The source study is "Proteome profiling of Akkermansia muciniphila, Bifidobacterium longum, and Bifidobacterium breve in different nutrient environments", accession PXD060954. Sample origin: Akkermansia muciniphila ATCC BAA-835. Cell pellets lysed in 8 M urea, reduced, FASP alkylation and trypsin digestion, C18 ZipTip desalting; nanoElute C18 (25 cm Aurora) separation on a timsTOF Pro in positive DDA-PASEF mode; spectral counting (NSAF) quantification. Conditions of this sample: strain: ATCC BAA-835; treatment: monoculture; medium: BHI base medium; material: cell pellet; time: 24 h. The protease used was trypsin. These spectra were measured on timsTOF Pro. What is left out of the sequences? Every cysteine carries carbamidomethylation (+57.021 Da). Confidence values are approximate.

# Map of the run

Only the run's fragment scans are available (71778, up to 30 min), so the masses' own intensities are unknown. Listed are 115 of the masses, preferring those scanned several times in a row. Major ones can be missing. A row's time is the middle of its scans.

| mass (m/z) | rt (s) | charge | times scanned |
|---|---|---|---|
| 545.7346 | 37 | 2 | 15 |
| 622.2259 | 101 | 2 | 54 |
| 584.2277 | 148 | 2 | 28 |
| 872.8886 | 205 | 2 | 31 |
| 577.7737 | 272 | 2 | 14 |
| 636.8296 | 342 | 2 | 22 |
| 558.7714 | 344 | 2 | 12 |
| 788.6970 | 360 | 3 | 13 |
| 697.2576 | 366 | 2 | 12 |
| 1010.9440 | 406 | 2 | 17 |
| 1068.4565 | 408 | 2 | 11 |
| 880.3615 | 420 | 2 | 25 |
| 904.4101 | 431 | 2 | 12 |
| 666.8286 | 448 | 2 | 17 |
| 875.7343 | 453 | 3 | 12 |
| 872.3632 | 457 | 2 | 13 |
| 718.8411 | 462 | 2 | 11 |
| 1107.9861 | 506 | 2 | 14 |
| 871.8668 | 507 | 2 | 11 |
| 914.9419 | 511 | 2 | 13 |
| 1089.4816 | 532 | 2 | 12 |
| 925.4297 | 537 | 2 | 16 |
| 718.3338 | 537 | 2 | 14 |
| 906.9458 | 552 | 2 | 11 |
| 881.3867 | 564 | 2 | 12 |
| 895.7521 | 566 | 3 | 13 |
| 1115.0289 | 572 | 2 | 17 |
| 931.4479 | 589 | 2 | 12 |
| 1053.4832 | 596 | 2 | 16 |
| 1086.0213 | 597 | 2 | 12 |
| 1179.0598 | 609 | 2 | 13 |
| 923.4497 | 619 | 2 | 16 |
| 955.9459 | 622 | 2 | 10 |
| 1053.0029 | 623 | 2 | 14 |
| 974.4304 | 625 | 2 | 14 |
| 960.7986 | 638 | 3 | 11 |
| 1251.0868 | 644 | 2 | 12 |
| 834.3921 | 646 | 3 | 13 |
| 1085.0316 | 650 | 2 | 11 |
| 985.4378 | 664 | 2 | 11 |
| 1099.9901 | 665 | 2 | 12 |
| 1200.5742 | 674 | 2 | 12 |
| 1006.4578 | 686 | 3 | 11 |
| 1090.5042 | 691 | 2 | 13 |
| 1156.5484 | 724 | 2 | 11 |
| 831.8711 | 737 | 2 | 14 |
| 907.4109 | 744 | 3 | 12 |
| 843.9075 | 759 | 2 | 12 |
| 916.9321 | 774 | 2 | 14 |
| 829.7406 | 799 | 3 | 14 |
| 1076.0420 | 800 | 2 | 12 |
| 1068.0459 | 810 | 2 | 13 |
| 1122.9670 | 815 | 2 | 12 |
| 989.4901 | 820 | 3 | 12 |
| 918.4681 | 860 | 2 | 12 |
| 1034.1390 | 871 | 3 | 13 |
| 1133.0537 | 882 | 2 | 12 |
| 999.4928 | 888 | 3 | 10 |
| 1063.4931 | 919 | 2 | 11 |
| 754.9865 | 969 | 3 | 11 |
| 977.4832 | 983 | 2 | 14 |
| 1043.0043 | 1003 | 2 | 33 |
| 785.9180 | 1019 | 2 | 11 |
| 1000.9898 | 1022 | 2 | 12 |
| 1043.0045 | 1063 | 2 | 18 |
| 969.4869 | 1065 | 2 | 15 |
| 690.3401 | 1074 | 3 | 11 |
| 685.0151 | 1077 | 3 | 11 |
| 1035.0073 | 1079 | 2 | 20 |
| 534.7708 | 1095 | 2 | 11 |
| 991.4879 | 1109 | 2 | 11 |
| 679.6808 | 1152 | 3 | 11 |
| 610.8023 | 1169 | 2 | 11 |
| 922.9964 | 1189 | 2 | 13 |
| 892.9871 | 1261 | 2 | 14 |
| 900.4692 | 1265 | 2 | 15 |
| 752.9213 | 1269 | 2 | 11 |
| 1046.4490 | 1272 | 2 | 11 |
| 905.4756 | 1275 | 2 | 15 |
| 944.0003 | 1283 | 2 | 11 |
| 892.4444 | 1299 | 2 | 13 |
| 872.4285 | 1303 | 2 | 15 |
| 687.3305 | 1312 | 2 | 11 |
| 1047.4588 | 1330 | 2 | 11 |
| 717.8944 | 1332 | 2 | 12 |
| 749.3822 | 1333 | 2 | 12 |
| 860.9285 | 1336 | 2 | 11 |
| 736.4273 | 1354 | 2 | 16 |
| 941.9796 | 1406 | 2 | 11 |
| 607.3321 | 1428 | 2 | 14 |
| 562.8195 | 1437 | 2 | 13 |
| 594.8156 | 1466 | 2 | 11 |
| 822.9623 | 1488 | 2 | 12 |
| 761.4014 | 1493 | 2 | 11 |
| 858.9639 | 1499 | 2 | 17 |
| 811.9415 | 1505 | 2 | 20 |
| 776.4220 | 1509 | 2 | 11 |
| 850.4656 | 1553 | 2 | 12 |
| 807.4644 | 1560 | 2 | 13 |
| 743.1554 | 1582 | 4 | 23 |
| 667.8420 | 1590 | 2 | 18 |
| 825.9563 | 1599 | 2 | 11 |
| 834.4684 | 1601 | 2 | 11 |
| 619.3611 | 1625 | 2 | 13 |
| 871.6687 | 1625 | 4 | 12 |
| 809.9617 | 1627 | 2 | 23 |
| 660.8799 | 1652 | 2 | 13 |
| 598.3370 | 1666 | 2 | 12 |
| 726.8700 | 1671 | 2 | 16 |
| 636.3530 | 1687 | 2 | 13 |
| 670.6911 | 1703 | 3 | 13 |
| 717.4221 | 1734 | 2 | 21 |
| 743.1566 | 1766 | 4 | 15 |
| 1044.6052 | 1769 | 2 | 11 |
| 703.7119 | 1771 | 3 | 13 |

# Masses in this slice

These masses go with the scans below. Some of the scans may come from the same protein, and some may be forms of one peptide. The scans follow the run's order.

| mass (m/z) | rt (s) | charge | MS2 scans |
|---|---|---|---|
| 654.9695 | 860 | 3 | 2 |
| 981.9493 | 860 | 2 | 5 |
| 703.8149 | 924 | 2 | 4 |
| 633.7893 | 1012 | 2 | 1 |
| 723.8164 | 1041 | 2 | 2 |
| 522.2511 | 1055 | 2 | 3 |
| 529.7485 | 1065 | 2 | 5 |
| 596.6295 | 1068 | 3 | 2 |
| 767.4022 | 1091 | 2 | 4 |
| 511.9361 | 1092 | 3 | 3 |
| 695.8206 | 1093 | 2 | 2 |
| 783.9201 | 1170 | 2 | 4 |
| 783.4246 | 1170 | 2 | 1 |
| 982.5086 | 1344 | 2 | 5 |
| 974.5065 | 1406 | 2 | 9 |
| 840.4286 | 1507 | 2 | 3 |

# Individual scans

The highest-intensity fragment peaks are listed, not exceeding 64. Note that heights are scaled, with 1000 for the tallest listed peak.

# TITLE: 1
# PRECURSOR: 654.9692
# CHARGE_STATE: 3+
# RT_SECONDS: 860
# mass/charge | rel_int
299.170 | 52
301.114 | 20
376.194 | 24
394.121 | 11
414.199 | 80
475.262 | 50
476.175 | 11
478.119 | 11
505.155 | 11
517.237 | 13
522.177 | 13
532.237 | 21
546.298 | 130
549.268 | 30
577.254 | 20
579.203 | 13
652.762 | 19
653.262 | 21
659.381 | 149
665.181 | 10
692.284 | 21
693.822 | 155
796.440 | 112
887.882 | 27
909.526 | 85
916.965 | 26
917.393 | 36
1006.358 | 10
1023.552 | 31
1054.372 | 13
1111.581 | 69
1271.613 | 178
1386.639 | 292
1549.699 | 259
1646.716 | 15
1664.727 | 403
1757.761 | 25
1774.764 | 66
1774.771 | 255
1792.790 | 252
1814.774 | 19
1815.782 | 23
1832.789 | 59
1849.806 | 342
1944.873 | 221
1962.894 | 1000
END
Assigned peaks:
376.194 → y_3 +NSR
475.262 → y_4 +V
546.298 → y_5 +A
659.381 → y_6 +L
796.440 → y_7 +H
909.526 → y_8 +I
1111.581 → y_10 +SD
1271.613 → y_11 +C
1386.639 → y_12 +D
693.822 → y_12^2
1549.699 → y_13 +Y
1664.727 → y_14 +D
1792.790 → y_15 +Q
1849.806 → y_16 +G
299.170 → b_3 +LGQ
414.199 → b_4 +D
577.254 → b_5 +Y
692.284 → b_6 +D
1054.372 → b_9 +CSD
652.762 → b_11^2 +IH
1646.716 → y_14-18
1774.771 → y_15-18
1832.789 → y_16-17
549.268 → a_5
1962.894 → precursor
301.114 → internal GQD
394.121 → internal DYD
478.119 → internal DCSD
522.177 → internal QDYD
653.262 → b_11^2+i
Likeliest peptide: LGQDYDCSDIHLAVNSR
Confidence: confident
Not ruled out: none close

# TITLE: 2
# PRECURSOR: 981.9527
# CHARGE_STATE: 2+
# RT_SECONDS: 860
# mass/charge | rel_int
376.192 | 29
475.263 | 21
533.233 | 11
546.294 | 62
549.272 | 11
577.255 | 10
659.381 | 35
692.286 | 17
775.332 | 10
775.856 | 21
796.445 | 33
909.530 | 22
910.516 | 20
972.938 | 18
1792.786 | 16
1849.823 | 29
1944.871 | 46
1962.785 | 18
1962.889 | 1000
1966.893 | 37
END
The same neutral mass as scan 1, in a different charge state and at about the same time. Recurring here: that scan's y_3, y_4, y_5, y_6, y_7, y_8, y_15 and y_16.
Assigned peaks:
376.192 → y_3 +NSR
475.263 → y_4 +V
546.294 → y_5 +A
659.381 → y_6 +L
796.445 → y_7 +H
909.530 → y_8 +I
1792.786 → y_15
1849.823 → y_16 +G
577.255 → b_5
692.286 → b_6 +D
972.938 → precursor-18^2
1962.889 → precursor
Likeliest peptide: LGQDYDCSDIHLAVNSR
Confidence: confident
Not ruled out: none close

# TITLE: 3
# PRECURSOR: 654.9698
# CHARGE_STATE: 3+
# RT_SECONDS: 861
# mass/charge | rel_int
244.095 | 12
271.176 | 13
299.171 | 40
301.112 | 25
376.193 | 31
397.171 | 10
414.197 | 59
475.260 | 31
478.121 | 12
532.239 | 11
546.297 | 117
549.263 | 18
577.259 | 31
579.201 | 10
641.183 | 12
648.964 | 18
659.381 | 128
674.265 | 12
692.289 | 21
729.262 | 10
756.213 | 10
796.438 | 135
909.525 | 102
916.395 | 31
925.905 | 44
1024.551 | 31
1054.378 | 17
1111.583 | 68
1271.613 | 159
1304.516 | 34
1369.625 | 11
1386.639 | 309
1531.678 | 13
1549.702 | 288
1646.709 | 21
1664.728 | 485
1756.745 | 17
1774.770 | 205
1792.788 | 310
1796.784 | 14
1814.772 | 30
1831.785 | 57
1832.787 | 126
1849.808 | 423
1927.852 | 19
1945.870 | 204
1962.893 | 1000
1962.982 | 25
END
The same precursor as scan 1 and at about the same time. Shared peaks include that scan's y_8, y_10, y_11, y_12, y_13, y_14, y_15 and y_16.
Assigned peaks:
376.193 → y_3 +NSR
475.260 → y_4 +V
546.297 → y_5 +A
659.381 → y_6 +L
796.438 → y_7 +H
909.525 → y_8 +I
1024.551 → y_9 +D
1111.583 → y_10 +S
1271.613 → y_11 +C
1386.639 → y_12 +D
1549.702 → y_13 +Y
1664.728 → y_14 +D
1792.788 → y_15 +Q
1849.808 → y_16 +G
299.171 → b_3 +LGQ
414.197 → b_4 +D
577.259 → b_5 +Y
692.289 → b_6 +D
1054.378 → b_9 +CSD
1304.516 → b_11 +IH
1369.625 → y_12-17
1531.678 → y_13-18
1646.709 → y_14-18
1774.770 → y_15-18
1831.785 → y_16-18
1832.787 → y_16-17
916.395 → y_16-18^2
397.171 → b_4-17
271.176 → a_3
549.263 → a_5
648.964 → precursor-18^3
1962.893 → precursor
301.112 → internal GQD
478.121 → internal DCSD
Likeliest peptide: LGQDYDCSDIHLAVNSR
Confidence: confident
Not ruled out: none close

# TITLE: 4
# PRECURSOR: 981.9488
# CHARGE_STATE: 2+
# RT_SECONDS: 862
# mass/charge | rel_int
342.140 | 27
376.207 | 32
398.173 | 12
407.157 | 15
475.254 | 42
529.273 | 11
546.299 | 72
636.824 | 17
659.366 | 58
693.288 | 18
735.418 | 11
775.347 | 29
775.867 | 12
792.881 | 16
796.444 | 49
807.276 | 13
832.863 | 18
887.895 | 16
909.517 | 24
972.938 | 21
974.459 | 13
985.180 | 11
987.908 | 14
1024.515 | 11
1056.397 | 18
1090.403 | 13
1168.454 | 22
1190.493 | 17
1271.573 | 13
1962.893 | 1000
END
Same neutral mass as scan 1, at another charge and at about the same time. Shared peaks include scan 1's y_4, y_5, y_6, y_7 and y_8.
Assigned peaks:
475.254 → y_4
546.299 → y_5 +A
659.366 → y_6 +L
796.444 → y_7 +H
909.517 → y_8 +I
775.347 → y_13^2
832.863 → y_14^2 +D
529.273 → y_5-17
887.895 → y_15-18^2
972.938 → precursor-18^2
Likeliest peptide: LGQDYDCSDIHLAVNSR
Confidence: probable
Not ruled out: none close

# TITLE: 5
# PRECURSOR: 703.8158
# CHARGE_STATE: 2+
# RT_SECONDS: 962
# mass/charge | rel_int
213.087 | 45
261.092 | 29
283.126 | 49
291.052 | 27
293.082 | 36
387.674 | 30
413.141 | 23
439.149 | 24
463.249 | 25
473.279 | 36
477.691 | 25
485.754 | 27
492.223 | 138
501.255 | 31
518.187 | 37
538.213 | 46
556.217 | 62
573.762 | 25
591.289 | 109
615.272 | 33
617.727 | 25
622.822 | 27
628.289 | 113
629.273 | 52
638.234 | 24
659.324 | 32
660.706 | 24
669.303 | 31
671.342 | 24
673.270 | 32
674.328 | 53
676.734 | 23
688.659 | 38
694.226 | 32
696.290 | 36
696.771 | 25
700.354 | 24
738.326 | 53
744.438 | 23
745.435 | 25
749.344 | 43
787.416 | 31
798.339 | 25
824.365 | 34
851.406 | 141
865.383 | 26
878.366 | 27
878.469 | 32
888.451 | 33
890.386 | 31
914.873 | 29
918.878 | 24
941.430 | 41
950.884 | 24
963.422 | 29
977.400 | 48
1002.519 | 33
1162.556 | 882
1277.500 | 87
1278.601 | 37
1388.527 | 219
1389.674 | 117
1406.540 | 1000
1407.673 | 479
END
Assigned peaks:
492.223 → y_4
591.289 → y_5 +V
738.326 → y_6 +M(+15.99)
851.406 → y_7 +I
1162.556 → y_10 +PDV
556.217 → b_5
669.303 → b_6 +I
674.328 → y_6-64
439.149 → b_4-18
538.213 → b_5-18
798.339 → b_7-18
671.342 → internal PDVIM(+15.99)V
Likeliest peptide: EDPDVIM(+15.99)VGEMR
Confidence: probable
Not ruled out: none close

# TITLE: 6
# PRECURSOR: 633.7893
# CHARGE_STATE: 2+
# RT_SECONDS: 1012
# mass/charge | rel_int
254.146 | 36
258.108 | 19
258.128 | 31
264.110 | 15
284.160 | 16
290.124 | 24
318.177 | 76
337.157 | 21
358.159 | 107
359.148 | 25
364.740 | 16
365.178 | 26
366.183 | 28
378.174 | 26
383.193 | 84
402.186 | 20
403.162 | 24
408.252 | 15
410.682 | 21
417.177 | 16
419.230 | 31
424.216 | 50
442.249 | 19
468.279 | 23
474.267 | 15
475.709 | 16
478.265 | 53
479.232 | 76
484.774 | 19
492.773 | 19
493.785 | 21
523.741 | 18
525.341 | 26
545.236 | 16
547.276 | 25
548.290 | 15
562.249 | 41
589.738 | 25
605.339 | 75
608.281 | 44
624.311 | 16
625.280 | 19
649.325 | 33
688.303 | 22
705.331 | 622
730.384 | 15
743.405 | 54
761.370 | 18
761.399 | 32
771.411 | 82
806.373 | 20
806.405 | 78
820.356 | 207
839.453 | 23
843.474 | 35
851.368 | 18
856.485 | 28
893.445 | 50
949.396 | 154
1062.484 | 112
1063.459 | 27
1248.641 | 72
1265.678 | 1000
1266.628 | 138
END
Assigned peaks:
479.232 → y_3 +W(+3.99)NR
608.281 → y_4 +E
705.331 → y_5 +P
820.356 → y_6 +D
410.682 → y_6^2
949.396 → y_7 +E
1062.484 → y_8 +L
318.177 → b_3 +GFL
562.249 → b_5 +ED
688.303 → y_5-17
625.280 → precursor-17^2
358.159 → internal LED
417.177 → internal PEW(+3.99)
Likeliest peptide: GFLEDPEW(+3.99)NR
Confidence: probable
Not ruled out: none close

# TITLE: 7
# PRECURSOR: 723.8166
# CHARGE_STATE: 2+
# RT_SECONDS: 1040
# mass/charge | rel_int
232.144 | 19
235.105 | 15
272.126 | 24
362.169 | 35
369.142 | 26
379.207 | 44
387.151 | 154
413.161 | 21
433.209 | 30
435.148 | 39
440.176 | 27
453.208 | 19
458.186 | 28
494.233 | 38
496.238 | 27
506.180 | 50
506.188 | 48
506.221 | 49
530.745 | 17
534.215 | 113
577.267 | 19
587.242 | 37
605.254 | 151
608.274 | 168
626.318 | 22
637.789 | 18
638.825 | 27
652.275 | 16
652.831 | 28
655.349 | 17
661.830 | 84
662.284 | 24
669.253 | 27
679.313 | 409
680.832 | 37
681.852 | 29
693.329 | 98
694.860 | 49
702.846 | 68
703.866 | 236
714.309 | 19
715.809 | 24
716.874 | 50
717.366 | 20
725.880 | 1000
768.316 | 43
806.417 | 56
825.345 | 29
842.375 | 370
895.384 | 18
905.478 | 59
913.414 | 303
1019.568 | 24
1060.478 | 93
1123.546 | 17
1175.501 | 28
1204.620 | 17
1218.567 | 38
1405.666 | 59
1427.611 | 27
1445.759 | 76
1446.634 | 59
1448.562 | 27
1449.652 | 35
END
Assigned peaks:
379.207 → y_3 +FGR
494.233 → y_4 +D
608.274 → y_5 +N
679.313 → y_6 +A
842.375 → y_7 +Y
913.414 → y_8 +A
1060.478 → y_9 +F
530.745 → y_9^2
1175.501 → y_10 +D
637.789 → y_11^2 +V
272.126 → b_3 +GDV
387.151 → b_4 +D
534.215 → b_5 +F
605.254 → b_6 +A
768.316 → b_7 +Y
662.284 → y_6-17
825.345 → y_7-17
369.142 → b_4-18
587.242 → b_6-18
506.221 → a_5
235.105 → internal AY
362.169 → internal VDF
433.209 → internal VDFA
453.208 → internal FAYA
Likeliest peptide: GDVDFAYANDFGR
Confidence: confident
Not ruled out: none close

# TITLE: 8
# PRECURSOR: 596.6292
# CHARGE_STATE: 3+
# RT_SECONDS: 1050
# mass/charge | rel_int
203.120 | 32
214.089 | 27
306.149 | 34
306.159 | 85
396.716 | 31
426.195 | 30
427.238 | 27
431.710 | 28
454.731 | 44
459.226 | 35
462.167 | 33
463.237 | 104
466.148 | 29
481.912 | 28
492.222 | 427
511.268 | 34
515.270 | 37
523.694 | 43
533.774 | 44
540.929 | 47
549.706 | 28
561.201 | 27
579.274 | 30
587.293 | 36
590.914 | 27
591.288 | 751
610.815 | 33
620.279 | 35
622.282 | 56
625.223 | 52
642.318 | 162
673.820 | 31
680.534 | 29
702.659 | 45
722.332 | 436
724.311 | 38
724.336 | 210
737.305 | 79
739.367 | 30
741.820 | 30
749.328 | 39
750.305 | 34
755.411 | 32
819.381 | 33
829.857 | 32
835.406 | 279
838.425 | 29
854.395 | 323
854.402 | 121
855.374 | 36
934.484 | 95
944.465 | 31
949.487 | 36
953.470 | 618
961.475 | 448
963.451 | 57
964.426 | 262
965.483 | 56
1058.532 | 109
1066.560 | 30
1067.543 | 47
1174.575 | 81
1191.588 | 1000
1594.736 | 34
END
Assigned peaks:
306.159 → y_2 +MR
492.222 → y_4 +GE
591.288 → y_5 +V
722.332 → y_6 +M
835.406 → y_7 +I
934.484 → y_8 +V
642.318 → b_6
739.367 → b_7 +P
854.402 → b_8 +D
953.470 → b_9 +V
1066.560 → b_10 +I
533.774 → b_10^2
459.226 → y_8-17^2
622.282 → y_11-18^2
Likeliest peptide: GALREDPDVIMVGEMR
Confidence: confident
Not ruled out: none close

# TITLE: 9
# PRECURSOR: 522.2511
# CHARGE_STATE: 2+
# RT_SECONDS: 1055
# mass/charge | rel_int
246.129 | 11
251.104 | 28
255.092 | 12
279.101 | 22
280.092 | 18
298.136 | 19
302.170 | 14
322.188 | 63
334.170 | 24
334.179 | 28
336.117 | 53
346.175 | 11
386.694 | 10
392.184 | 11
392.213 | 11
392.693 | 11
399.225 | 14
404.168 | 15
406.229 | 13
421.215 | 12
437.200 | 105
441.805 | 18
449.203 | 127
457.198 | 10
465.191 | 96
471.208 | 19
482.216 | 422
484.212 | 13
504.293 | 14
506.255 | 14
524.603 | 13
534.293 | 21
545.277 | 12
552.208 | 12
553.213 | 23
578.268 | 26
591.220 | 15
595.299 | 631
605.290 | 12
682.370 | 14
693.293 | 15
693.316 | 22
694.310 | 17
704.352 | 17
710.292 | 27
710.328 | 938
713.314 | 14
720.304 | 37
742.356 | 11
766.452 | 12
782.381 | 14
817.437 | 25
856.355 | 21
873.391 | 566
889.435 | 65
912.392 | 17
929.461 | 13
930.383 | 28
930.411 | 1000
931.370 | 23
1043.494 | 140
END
Assigned peaks:
322.188 → y_2 +FR
482.216 → y_3 +C
595.299 → y_4 +I
710.328 → y_5 +D
873.391 → y_6 +Y
437.200 → y_6^2
930.411 → y_7 +G
334.179 → b_3 +LGY
449.203 → b_4 +D
465.191 → y_3-17
578.268 → y_4-17
693.293 → y_5-17
856.355 → y_6-17
912.392 → y_7-18
457.198 → y_7-17^2
1043.494 → precursor
336.117 → internal GYD
392.184 → internal YDI
552.208 → internal YDIC
Likeliest peptide: LGYDICFR
Confidence: confident
Not ruled out: none close

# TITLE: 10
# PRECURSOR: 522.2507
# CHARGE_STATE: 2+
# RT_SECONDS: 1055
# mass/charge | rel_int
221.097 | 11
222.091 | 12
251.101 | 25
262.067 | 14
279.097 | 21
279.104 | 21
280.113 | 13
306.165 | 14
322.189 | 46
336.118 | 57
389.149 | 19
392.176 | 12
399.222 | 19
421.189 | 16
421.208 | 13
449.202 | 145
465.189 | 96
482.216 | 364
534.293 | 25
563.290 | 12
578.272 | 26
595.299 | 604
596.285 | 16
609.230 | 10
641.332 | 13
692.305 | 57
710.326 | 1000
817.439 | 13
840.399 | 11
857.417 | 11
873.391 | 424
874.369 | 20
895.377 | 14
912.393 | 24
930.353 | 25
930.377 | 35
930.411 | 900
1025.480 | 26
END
The same precursor as scan 9 and at about the same time. The peaks in common include scan 9's b_4, y_2, y_3, y_4, y_5, y_6 and y_7.
Assigned peaks:
322.189 → y_2 +FR
482.216 → y_3 +C
595.299 → y_4 +I
710.326 → y_5 +D
873.391 → y_6 +Y
930.411 → y_7 +G
449.202 → b_4
465.189 → y_3-17
578.272 → y_4-17
912.393 → y_7-18
421.208 → a_4
251.101 → internal YD-28
279.097 → internal YD
336.118 → internal GYD
389.149 → internal DIC
421.189 → internal ICF
Likeliest peptide: LGYDICFR
Confidence: confident
Not ruled out: none close

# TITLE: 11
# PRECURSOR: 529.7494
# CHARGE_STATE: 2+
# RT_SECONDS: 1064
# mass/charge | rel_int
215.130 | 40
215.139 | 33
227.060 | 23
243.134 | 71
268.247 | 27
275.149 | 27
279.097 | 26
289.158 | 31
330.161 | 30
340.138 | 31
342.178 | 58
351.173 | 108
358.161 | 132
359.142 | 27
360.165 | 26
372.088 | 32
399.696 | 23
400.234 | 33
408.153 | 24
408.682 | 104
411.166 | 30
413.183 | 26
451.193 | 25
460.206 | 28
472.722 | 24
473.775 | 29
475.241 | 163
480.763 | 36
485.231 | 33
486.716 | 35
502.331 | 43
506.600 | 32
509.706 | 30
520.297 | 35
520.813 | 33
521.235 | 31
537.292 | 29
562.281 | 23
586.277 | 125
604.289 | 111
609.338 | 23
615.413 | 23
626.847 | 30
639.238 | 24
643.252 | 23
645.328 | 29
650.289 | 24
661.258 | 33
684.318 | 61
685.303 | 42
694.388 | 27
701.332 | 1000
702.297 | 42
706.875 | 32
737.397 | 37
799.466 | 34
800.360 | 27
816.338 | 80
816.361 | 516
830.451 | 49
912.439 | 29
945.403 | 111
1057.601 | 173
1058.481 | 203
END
Assigned peaks:
289.158 → y_2 +NR
475.241 → y_3 +W
604.289 → y_4 +E
701.332 → y_5 +P
351.173 → y_5^2
816.361 → y_6 +D
408.682 → y_6^2
945.403 → y_7 +E
243.134 → b_2 +LE
358.161 → b_3 +D
586.277 → y_4-18
684.318 → y_5-17
215.139 → a_2
330.161 → a_3
521.235 → precursor-17^2
1058.481 → precursor
413.183 → internal PEW
Likeliest peptide: LEDPEWNR
Confidence: confident
Not ruled out: none close

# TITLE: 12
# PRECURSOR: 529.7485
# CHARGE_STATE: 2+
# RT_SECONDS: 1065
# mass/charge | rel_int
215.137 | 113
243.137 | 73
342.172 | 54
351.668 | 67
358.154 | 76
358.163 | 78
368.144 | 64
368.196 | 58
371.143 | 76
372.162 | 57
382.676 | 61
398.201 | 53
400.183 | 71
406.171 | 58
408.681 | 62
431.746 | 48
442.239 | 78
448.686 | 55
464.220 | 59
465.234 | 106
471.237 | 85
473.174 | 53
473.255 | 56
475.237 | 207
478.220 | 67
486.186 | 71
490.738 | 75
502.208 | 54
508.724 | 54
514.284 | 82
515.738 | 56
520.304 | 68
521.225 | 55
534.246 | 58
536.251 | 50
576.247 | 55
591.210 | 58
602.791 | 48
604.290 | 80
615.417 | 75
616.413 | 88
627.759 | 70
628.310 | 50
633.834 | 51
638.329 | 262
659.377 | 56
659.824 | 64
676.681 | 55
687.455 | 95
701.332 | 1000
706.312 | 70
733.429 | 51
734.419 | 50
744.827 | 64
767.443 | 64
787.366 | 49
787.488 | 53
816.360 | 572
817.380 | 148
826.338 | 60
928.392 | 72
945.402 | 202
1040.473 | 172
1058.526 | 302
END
The same precursor as scan 11 and at about the same time. The peaks in common include scan 11's b_2, b_3, y_3, y_4, y_5, y_6, y_6^2 and y_7.
Assigned peaks:
475.237 → y_3 +WNR
604.290 → y_4 +E
701.332 → y_5 +P
816.360 → y_6 +D
408.681 → y_6^2
945.402 → y_7 +E
243.137 → b_2 +LE
358.163 → b_3 +D
342.172 → y_5-18^2
928.392 → y_7-17
215.137 → a_2
Likeliest peptide: LEDPEWNR
Confidence: confident
Not ruled out: none close

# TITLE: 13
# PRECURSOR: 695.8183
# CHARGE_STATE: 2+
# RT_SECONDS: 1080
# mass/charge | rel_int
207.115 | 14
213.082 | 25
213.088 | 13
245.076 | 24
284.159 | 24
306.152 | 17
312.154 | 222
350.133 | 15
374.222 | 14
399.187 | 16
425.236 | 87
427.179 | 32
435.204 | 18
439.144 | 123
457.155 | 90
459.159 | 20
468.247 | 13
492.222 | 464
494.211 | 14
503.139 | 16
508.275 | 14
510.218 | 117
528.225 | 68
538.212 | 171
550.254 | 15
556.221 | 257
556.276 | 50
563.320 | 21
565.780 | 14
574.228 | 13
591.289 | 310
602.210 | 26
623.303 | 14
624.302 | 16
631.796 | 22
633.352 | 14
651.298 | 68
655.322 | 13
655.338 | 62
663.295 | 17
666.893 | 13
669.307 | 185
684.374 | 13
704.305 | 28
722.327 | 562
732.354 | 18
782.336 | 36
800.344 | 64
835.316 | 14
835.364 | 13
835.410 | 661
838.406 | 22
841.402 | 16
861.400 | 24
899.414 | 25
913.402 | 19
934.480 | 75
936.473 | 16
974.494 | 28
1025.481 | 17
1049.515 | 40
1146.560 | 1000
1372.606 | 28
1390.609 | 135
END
Against scan 5, this peptide measures about 15.99 Da lighter. The peaks in common include scan 5's b_5, b_6, y_4 and y_5. Moved by the same mass: that scan's y_6 to 722.327, y_7 to 835.410, y_10 to 1146.560.
Assigned peaks:
435.204 → y_3 +EMR
492.222 → y_4 +G
591.289 → y_5 +V
722.327 → y_6 +M
835.410 → y_7 +I
934.480 → y_8 +V
1049.515 → y_9 +D
1146.560 → y_10 +P
245.076 → b_2 +ED
457.155 → b_4 +PD
556.221 → b_5 +V
669.307 → b_6 +I
800.344 → b_7 +M
899.414 → b_8 +V
439.144 → b_4-18
538.212 → b_5-18
651.298 → b_6-18
782.336 → b_7-18
528.225 → a_5
213.088 → internal DP
312.154 → internal PDV
425.236 → internal PDVI
427.179 → internal DPDV
556.276 → internal PDVIM
Likeliest peptide: EDPDVIMVGEMR
Confidence: confident
Not ruled out: none close

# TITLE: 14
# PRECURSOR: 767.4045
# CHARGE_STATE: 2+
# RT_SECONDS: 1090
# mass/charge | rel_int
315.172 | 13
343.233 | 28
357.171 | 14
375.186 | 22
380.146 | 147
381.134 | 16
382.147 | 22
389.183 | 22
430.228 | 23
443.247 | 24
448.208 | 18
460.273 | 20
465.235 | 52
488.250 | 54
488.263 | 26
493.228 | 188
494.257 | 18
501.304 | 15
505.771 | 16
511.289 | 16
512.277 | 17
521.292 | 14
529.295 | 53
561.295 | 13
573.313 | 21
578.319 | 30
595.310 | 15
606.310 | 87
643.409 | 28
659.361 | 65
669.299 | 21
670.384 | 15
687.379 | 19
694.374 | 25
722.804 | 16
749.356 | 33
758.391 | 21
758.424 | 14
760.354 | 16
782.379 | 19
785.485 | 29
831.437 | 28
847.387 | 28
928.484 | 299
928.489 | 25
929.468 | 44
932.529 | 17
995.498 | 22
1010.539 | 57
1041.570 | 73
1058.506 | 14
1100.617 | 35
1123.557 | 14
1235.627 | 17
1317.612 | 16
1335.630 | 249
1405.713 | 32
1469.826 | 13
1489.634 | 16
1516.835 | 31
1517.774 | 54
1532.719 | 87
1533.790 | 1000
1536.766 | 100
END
Assigned peaks:
595.310 → y_5
694.374 → y_6 +V
831.437 → y_7 +H
928.489 → y_8 +P
1041.570 → y_9 +L
521.292 → y_9^2
659.361 → y_11^2 +YI
380.146 → b_3 +SEY
493.228 → b_4 +I
606.310 → b_5 +L
512.277 → y_9-18^2
465.235 → a_4
578.319 → a_5
758.391 → precursor-18^2
1533.790 → precursor
Likeliest peptide: SEYILPHVDGYLK
Confidence: probable
Not ruled out: none close
Probable second peptide in the scan: IQGLQFVNTMQQK, 2+, precursor 767.90. Ions: b_6 687.379, y_6 749.356, y_8 995.498, y_9 1123.557

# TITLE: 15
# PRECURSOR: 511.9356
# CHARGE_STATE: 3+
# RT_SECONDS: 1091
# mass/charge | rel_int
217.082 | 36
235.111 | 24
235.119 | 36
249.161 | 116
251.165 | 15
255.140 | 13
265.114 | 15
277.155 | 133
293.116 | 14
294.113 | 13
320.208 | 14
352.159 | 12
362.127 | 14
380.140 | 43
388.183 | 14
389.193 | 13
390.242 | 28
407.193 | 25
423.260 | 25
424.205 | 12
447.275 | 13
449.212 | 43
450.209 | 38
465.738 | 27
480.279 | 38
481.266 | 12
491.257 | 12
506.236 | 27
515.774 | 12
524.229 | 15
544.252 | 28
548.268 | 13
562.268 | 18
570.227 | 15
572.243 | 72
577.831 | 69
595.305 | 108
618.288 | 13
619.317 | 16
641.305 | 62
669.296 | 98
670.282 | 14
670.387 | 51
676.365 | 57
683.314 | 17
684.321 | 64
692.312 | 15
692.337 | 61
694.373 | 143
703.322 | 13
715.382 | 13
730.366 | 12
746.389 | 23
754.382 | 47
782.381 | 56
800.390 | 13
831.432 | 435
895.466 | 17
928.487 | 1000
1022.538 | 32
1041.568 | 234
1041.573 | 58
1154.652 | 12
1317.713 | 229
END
The same neutral mass as scan 14, at another charge and at about the same time. Shared peaks include that scan's b_3, y_5, y_6, y_7, y_8 and y_9.
Assigned peaks:
423.260 → y_3 +YLK
480.279 → y_4 +G
595.305 → y_5 +D
694.373 → y_6 +V
831.432 → y_7 +H
928.487 → y_8 +P
1041.573 → y_9 +L
1154.652 → y_10 +I
577.831 → y_10^2
1317.713 → y_11 +Y
217.082 → b_2 +SE
380.140 → b_3 +Y
676.365 → y_6-18
235.119 → internal PH
249.161 → internal YI-28
277.155 → internal YI
352.159 → internal HVD
449.212 → internal PHVD
506.236 → internal PHVDG
669.296 → internal PHVDGY
Likeliest peptide: SEYILPHVDGYLK
Confidence: confident
Not ruled out: none close

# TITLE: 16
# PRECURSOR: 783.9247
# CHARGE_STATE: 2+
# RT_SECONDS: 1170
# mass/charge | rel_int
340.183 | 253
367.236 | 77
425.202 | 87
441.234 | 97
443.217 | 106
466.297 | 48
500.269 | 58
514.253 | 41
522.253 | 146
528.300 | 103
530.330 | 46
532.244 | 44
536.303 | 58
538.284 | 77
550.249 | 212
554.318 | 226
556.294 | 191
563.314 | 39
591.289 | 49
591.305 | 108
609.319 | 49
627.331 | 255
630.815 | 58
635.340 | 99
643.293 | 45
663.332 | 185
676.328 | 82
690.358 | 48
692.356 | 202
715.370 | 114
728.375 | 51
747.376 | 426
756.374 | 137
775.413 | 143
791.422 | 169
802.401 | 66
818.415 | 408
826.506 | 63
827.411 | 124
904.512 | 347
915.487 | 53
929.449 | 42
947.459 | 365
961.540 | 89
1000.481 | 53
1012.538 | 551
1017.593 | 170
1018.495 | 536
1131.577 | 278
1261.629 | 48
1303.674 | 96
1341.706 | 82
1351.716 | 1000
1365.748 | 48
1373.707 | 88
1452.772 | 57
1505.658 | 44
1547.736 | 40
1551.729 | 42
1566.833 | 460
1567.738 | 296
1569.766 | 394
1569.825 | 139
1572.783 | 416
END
Assigned peaks:
591.305 → y_7
692.356 → y_8 +T
791.422 → y_9 +V
904.512 → y_10 +L
1017.593 → y_11 +I
550.249 → b_5
663.332 → b_6 +I
532.244 → b_5-18
522.253 → a_5
635.340 → a_6
775.413 → precursor-17^2
1566.833 → precursor
Likeliest peptide: YTN(+0.98)GLILVTGSVGSGK
Confidence: likely
Not ruled out: none close

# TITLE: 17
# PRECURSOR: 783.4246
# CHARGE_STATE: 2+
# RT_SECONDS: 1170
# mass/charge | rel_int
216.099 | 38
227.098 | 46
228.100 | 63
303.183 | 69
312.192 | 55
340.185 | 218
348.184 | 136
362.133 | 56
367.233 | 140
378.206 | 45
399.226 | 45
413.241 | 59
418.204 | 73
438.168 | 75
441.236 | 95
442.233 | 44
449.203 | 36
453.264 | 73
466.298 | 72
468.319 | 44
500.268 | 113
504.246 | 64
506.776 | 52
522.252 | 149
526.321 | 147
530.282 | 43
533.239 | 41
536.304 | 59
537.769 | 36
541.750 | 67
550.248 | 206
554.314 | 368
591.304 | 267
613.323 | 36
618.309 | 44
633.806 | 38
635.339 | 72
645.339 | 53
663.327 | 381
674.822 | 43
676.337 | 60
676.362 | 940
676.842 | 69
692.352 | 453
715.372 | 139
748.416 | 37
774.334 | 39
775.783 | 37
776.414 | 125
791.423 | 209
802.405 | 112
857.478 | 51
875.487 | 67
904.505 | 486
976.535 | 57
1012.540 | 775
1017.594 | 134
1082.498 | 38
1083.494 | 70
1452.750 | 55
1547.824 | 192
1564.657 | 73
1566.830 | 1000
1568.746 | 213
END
Assigned peaks:
348.184 → y_4
591.304 → y_7 +GSV
692.352 → y_8 +T
791.423 → y_9 +V
904.505 → y_10 +L
1017.594 → y_11 +I
362.133 → b_3-17
857.478 → b_8-17
Likeliest peptide: YTNGLILVTGSVGSGK
Confidence: probable
Not ruled out: none close

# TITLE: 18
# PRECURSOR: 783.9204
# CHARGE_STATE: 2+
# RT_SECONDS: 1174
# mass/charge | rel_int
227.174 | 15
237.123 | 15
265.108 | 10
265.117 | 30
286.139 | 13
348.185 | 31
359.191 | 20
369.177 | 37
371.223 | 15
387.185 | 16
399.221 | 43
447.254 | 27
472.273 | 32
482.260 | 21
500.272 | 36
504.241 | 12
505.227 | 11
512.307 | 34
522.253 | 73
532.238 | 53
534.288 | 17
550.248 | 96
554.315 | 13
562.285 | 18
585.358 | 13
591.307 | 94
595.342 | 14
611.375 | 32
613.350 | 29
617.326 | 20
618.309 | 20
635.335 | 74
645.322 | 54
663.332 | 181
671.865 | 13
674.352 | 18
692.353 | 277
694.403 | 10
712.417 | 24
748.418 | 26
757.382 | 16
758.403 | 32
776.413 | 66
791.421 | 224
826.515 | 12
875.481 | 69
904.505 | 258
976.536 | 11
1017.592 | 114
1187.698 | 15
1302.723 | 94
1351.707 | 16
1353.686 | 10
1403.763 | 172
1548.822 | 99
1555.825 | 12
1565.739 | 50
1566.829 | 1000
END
Relative to scan 17, the neutral mass is about 0.99 Da heavier. The peaks in common include that scan's y_4, y_7, y_8, y_9, y_10 and y_11.
Assigned peaks:
348.185 → y_4
447.254 → y_5 +V
534.288 → y_6 +S
591.307 → y_7 +G
692.353 → y_8 +T
791.421 → y_9 +V
904.505 → y_10 +L
1017.592 → y_11 +I
1187.698 → y_13 +GL
1302.723 → y_14 +N(+0.98)
1403.763 → y_15 +T
265.117 → b_2 +YT
550.248 → b_5 +N(+0.98)GL
663.332 → b_6 +I
776.413 → b_7 +L
875.481 → b_8 +V
976.536 → b_9 +T
532.238 → b_5-18
645.322 → b_6-18
758.403 → b_7-18
237.123 → a_2
522.253 → a_5
635.335 → a_6
748.418 → a_7
1566.829 → precursor
227.174 → internal LI
286.139 → internal N(+0.98)GL
387.185 → internal TN(+0.98)GL
399.221 → internal N(+0.98)GLI
Likeliest peptide: YTN(+0.98)GLILVTGSVGSGK
Confidence: confident
Not ruled out: none close

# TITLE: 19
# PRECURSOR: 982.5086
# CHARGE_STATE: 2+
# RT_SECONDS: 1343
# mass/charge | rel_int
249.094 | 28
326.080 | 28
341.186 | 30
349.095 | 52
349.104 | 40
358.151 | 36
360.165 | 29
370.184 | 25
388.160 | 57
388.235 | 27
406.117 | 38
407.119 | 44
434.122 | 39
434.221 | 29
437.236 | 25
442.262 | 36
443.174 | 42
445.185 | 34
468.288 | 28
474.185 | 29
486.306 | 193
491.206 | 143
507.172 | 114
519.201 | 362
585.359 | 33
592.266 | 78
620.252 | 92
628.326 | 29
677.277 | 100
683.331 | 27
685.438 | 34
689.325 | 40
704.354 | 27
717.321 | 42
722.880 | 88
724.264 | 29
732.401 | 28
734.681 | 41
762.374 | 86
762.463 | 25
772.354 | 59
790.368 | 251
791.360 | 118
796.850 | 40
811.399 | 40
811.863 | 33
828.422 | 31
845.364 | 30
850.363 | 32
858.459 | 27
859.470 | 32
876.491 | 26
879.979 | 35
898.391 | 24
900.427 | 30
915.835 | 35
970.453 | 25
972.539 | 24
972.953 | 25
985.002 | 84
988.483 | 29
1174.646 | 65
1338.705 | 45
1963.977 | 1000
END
Assigned peaks:
486.306 → y_4
1174.646 → y_10
858.459 → y_15^2
249.094 → b_2 +TM(+15.99)
507.172 → b_4 +EE
620.252 → b_5 +I
677.277 → b_6 +G
790.368 → b_7 +L
988.483 → b_9 +PT
468.288 → y_4-18
443.174 → b_4-64
772.354 → b_7-18
970.453 → b_9-18
592.266 → a_5
762.374 → a_7
Likeliest peptide: TM(+15.99)EEIGLPTEYVVPLTR
Confidence: probable
Not ruled out: none close

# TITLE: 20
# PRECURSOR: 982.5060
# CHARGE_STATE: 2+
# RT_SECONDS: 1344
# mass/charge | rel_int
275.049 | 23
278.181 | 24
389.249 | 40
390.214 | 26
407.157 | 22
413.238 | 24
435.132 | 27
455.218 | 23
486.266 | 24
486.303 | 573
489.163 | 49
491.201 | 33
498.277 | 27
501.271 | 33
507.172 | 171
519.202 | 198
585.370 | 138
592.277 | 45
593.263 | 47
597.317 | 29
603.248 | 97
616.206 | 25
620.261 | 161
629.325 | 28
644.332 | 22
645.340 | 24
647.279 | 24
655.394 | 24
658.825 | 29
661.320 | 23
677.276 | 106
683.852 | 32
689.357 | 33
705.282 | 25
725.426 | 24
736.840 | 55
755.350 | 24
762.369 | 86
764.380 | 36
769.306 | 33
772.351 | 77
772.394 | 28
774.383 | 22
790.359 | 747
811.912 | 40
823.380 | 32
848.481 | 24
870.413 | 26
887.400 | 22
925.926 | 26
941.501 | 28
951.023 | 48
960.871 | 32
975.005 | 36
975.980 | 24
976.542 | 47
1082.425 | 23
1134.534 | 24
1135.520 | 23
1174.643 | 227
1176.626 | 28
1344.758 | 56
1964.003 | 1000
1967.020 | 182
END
Same precursor as scan 19 and at about the same time. The peaks in common include scan 19's b_4, b_5, b_6, b_7, y_4 and y_10.
Assigned peaks:
389.249 → y_3 +LTR
486.303 → y_4 +P
585.370 → y_5 +V
976.542 → y_8 +EYV
1174.643 → y_10 +PT
1344.758 → y_12 +GL
507.172 → b_4
620.261 → b_5 +I
677.276 → b_6 +G
790.359 → b_7 +L
887.400 → b_8 +P
489.163 → b_4-18
772.351 → b_7-18
762.369 → a_7
1964.003 → precursor
413.238 → internal EIGL
Likeliest peptide: TM(+15.99)EEIGLPTEYVVPLTR
Confidence: confident
Not ruled out: none close

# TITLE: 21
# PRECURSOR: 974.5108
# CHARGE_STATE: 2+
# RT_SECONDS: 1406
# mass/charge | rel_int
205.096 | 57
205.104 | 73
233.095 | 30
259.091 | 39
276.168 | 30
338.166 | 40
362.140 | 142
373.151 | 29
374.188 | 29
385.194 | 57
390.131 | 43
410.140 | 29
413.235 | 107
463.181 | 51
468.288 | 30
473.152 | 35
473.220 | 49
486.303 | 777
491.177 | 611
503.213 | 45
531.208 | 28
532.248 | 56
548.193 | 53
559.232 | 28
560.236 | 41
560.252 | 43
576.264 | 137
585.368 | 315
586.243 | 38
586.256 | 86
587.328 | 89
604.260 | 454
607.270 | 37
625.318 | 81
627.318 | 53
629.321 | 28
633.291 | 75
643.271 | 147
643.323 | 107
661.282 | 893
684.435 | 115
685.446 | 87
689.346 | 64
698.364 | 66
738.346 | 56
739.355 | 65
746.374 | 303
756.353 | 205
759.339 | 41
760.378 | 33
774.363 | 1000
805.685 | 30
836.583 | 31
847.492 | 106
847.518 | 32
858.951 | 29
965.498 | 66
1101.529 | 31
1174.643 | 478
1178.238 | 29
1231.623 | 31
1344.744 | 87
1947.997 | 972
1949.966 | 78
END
Against scan 20, the neutral mass is about 15.99 Da lighter. The peaks in common include that scan's y_4, y_5, y_10 and y_12. Moved by the same mass: that scan's b_4 to 491.177, b_5 to 604.260, b_6 to 661.282, b_7 to 774.363.
Assigned peaks:
276.168 → y_2 +TR
486.303 → y_4 +PL
585.368 → y_5 +V
684.435 → y_6 +V
847.492 → y_7 +Y
1174.643 → y_10 +PTE
1344.744 → y_12 +GL
233.095 → b_2 +TM
362.140 → b_3 +E
491.177 → b_4 +E
604.260 → b_5 +I
661.282 → b_6 +G
774.363 → b_7 +L
468.288 → y_4-18
586.256 → b_5-18
643.271 → b_6-18
756.353 → b_7-18
205.104 → a_2
463.181 → a_4
576.264 → a_5
633.291 → a_6
746.374 → a_7
965.498 → precursor-18^2
1947.997 → precursor
259.091 → internal EE
390.131 → internal MEE
413.235 → internal EIGL
503.213 → internal MEEI
689.346 → internal PTEYVV
Likeliest peptide: TMEEIGLPTEYVVPLTR
Confidence: confident
Not ruled out: none close

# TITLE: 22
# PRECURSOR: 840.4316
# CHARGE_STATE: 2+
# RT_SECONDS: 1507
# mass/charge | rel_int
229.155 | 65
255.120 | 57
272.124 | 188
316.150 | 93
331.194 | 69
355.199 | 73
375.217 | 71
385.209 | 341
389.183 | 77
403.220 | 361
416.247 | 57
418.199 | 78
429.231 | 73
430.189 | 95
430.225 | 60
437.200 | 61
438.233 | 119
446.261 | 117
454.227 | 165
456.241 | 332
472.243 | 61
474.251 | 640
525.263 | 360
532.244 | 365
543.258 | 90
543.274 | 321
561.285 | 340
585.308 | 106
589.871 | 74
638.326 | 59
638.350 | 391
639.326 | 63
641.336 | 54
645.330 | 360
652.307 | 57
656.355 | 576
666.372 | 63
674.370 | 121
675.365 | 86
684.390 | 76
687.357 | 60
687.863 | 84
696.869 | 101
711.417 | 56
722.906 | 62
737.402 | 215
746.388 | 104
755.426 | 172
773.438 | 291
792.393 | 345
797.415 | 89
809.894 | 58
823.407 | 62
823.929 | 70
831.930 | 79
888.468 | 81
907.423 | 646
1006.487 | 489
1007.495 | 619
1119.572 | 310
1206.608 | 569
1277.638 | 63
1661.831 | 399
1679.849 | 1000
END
Assigned peaks:
418.199 → y_3 +QDR
532.244 → y_4 +N
645.330 → y_5 +I
792.393 → y_6 +F
907.423 → y_7 +D
1006.487 → y_8 +V
1119.572 → y_9 +I
1206.608 → y_10 +S
1277.638 → y_11 +A
639.326 → y_11^2
746.388 → y_13^2 +TL
403.220 → b_4
474.251 → b_5 +A
561.285 → b_6 +S
674.370 → b_7 +I
773.438 → b_8 +V
888.468 → b_9 +D
687.357 → y_12-17^2
272.124 → b_3-18
385.209 → b_4-18
456.241 → b_5-18
543.274 → b_6-18
656.355 → b_7-18
755.426 → b_8-18
446.261 → a_5
831.930 → precursor-17^2
1679.849 → precursor
687.863 → y_12-17^2+i
1007.495 → y_8+i
Likeliest peptide: STTLASIVDFINQDR
Confidence: confident
Not ruled out: none close

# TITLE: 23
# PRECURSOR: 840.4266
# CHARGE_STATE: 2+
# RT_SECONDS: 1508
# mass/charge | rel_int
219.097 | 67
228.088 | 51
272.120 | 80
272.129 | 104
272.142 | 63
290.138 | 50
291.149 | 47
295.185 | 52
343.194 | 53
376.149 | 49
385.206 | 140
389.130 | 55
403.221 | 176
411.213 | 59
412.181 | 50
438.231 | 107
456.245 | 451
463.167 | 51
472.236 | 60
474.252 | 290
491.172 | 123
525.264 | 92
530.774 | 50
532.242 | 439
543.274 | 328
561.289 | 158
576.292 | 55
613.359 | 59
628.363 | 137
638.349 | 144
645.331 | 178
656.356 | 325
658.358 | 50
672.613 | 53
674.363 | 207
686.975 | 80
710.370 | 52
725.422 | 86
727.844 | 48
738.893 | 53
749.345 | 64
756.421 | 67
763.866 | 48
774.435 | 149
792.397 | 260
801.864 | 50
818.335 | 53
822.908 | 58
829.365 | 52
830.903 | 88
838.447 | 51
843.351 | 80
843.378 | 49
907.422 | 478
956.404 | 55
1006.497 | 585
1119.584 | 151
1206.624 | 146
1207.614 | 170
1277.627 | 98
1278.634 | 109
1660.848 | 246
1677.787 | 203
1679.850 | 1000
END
The same precursor as scan 22 and at about the same time. Shared peaks include that scan's y_4, y_5, y_6, y_7, y_8, y_9, y_10 and y_11.
Assigned peaks:
532.242 → y_4
645.331 → y_5 +I
792.397 → y_6 +F
907.422 → y_7 +D
1006.497 → y_8 +V
1119.584 → y_9 +I
1206.624 → y_10 +S
1277.627 → y_11 +A
290.138 → b_3 +STT
403.221 → b_4 +L
474.252 → b_5 +A
561.289 → b_6 +S
674.363 → b_7 +I
272.120 → b_3-18
385.206 → b_4-18
456.245 → b_5-18
543.274 → b_6-18
656.356 → b_7-18
1679.850 → precursor
1278.634 → y_11+i
Likeliest peptide: STTLASIVDFINQDR
Confidence: probable
Not ruled out: none close

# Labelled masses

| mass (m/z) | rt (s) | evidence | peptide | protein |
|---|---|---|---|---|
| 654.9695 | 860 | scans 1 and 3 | LGQDYDCSDIHLAVNSR | Twitching motility protein (B2ULW5) |
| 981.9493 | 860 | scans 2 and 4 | LGQDYDCSDIHLAVNSR | Twitching motility protein (B2ULW5) |
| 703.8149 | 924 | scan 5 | EDPDVIM(+15.99)VGEMR | Twitching motility protein (B2ULW5) |
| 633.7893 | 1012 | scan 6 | GFLEDPEW(+3.99)NR | Twitching motility protein (B2ULW5) |
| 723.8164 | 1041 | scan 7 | GDVDFAYANDFGR | Twitching motility protein (B2ULW5) |
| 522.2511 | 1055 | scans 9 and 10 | LGYDICFR | Twitching motility protein (B2ULW5) |
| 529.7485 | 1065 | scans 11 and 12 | LEDPEWNR | Twitching motility protein (B2ULW5) |
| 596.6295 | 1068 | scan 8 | GALREDPDVIMVGEMR | Twitching motility protein (B2ULW5) |
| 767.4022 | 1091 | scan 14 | SEYILPHVDGYLK | Twitching motility protein (B2ULW5) |
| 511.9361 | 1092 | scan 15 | SEYILPHVDGYLK | Twitching motility protein (B2ULW5) |
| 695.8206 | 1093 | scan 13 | EDPDVIMVGEMR | Twitching motility protein (B2ULW5) |
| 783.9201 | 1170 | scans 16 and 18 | YTN(+0.98)GLILVTGSVGSGK | Twitching motility protein (B2ULW5) |
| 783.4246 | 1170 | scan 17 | YTNGLILVTGSVGSGK | Twitching motility protein (B2ULW5) |
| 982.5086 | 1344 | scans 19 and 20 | TM(+15.99)EEIGLPTEYVVPLTR | Twitching motility protein (B2ULW5) |
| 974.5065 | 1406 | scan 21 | TMEEIGLPTEYVVPLTR | Twitching motility protein (B2ULW5) |
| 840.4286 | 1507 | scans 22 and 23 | STTLASIVDFINQDR | Twitching motility protein (B2ULW5) |

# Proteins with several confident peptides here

- Scans 1, 2, 3, 4, 5, 6, 7, 8, 9, 10, 11, 12, 13, 14, 15, 17, 18, 19, 20, 21, 22 and 23: 11 peptides of Twitching motility protein (Amuc_0165, B2ULW5). These scans cover residues 2-31, 61-70, 75-87, 97-104, 112-159 and 199-214 of its 360 residues. Scan 16 may belong here too.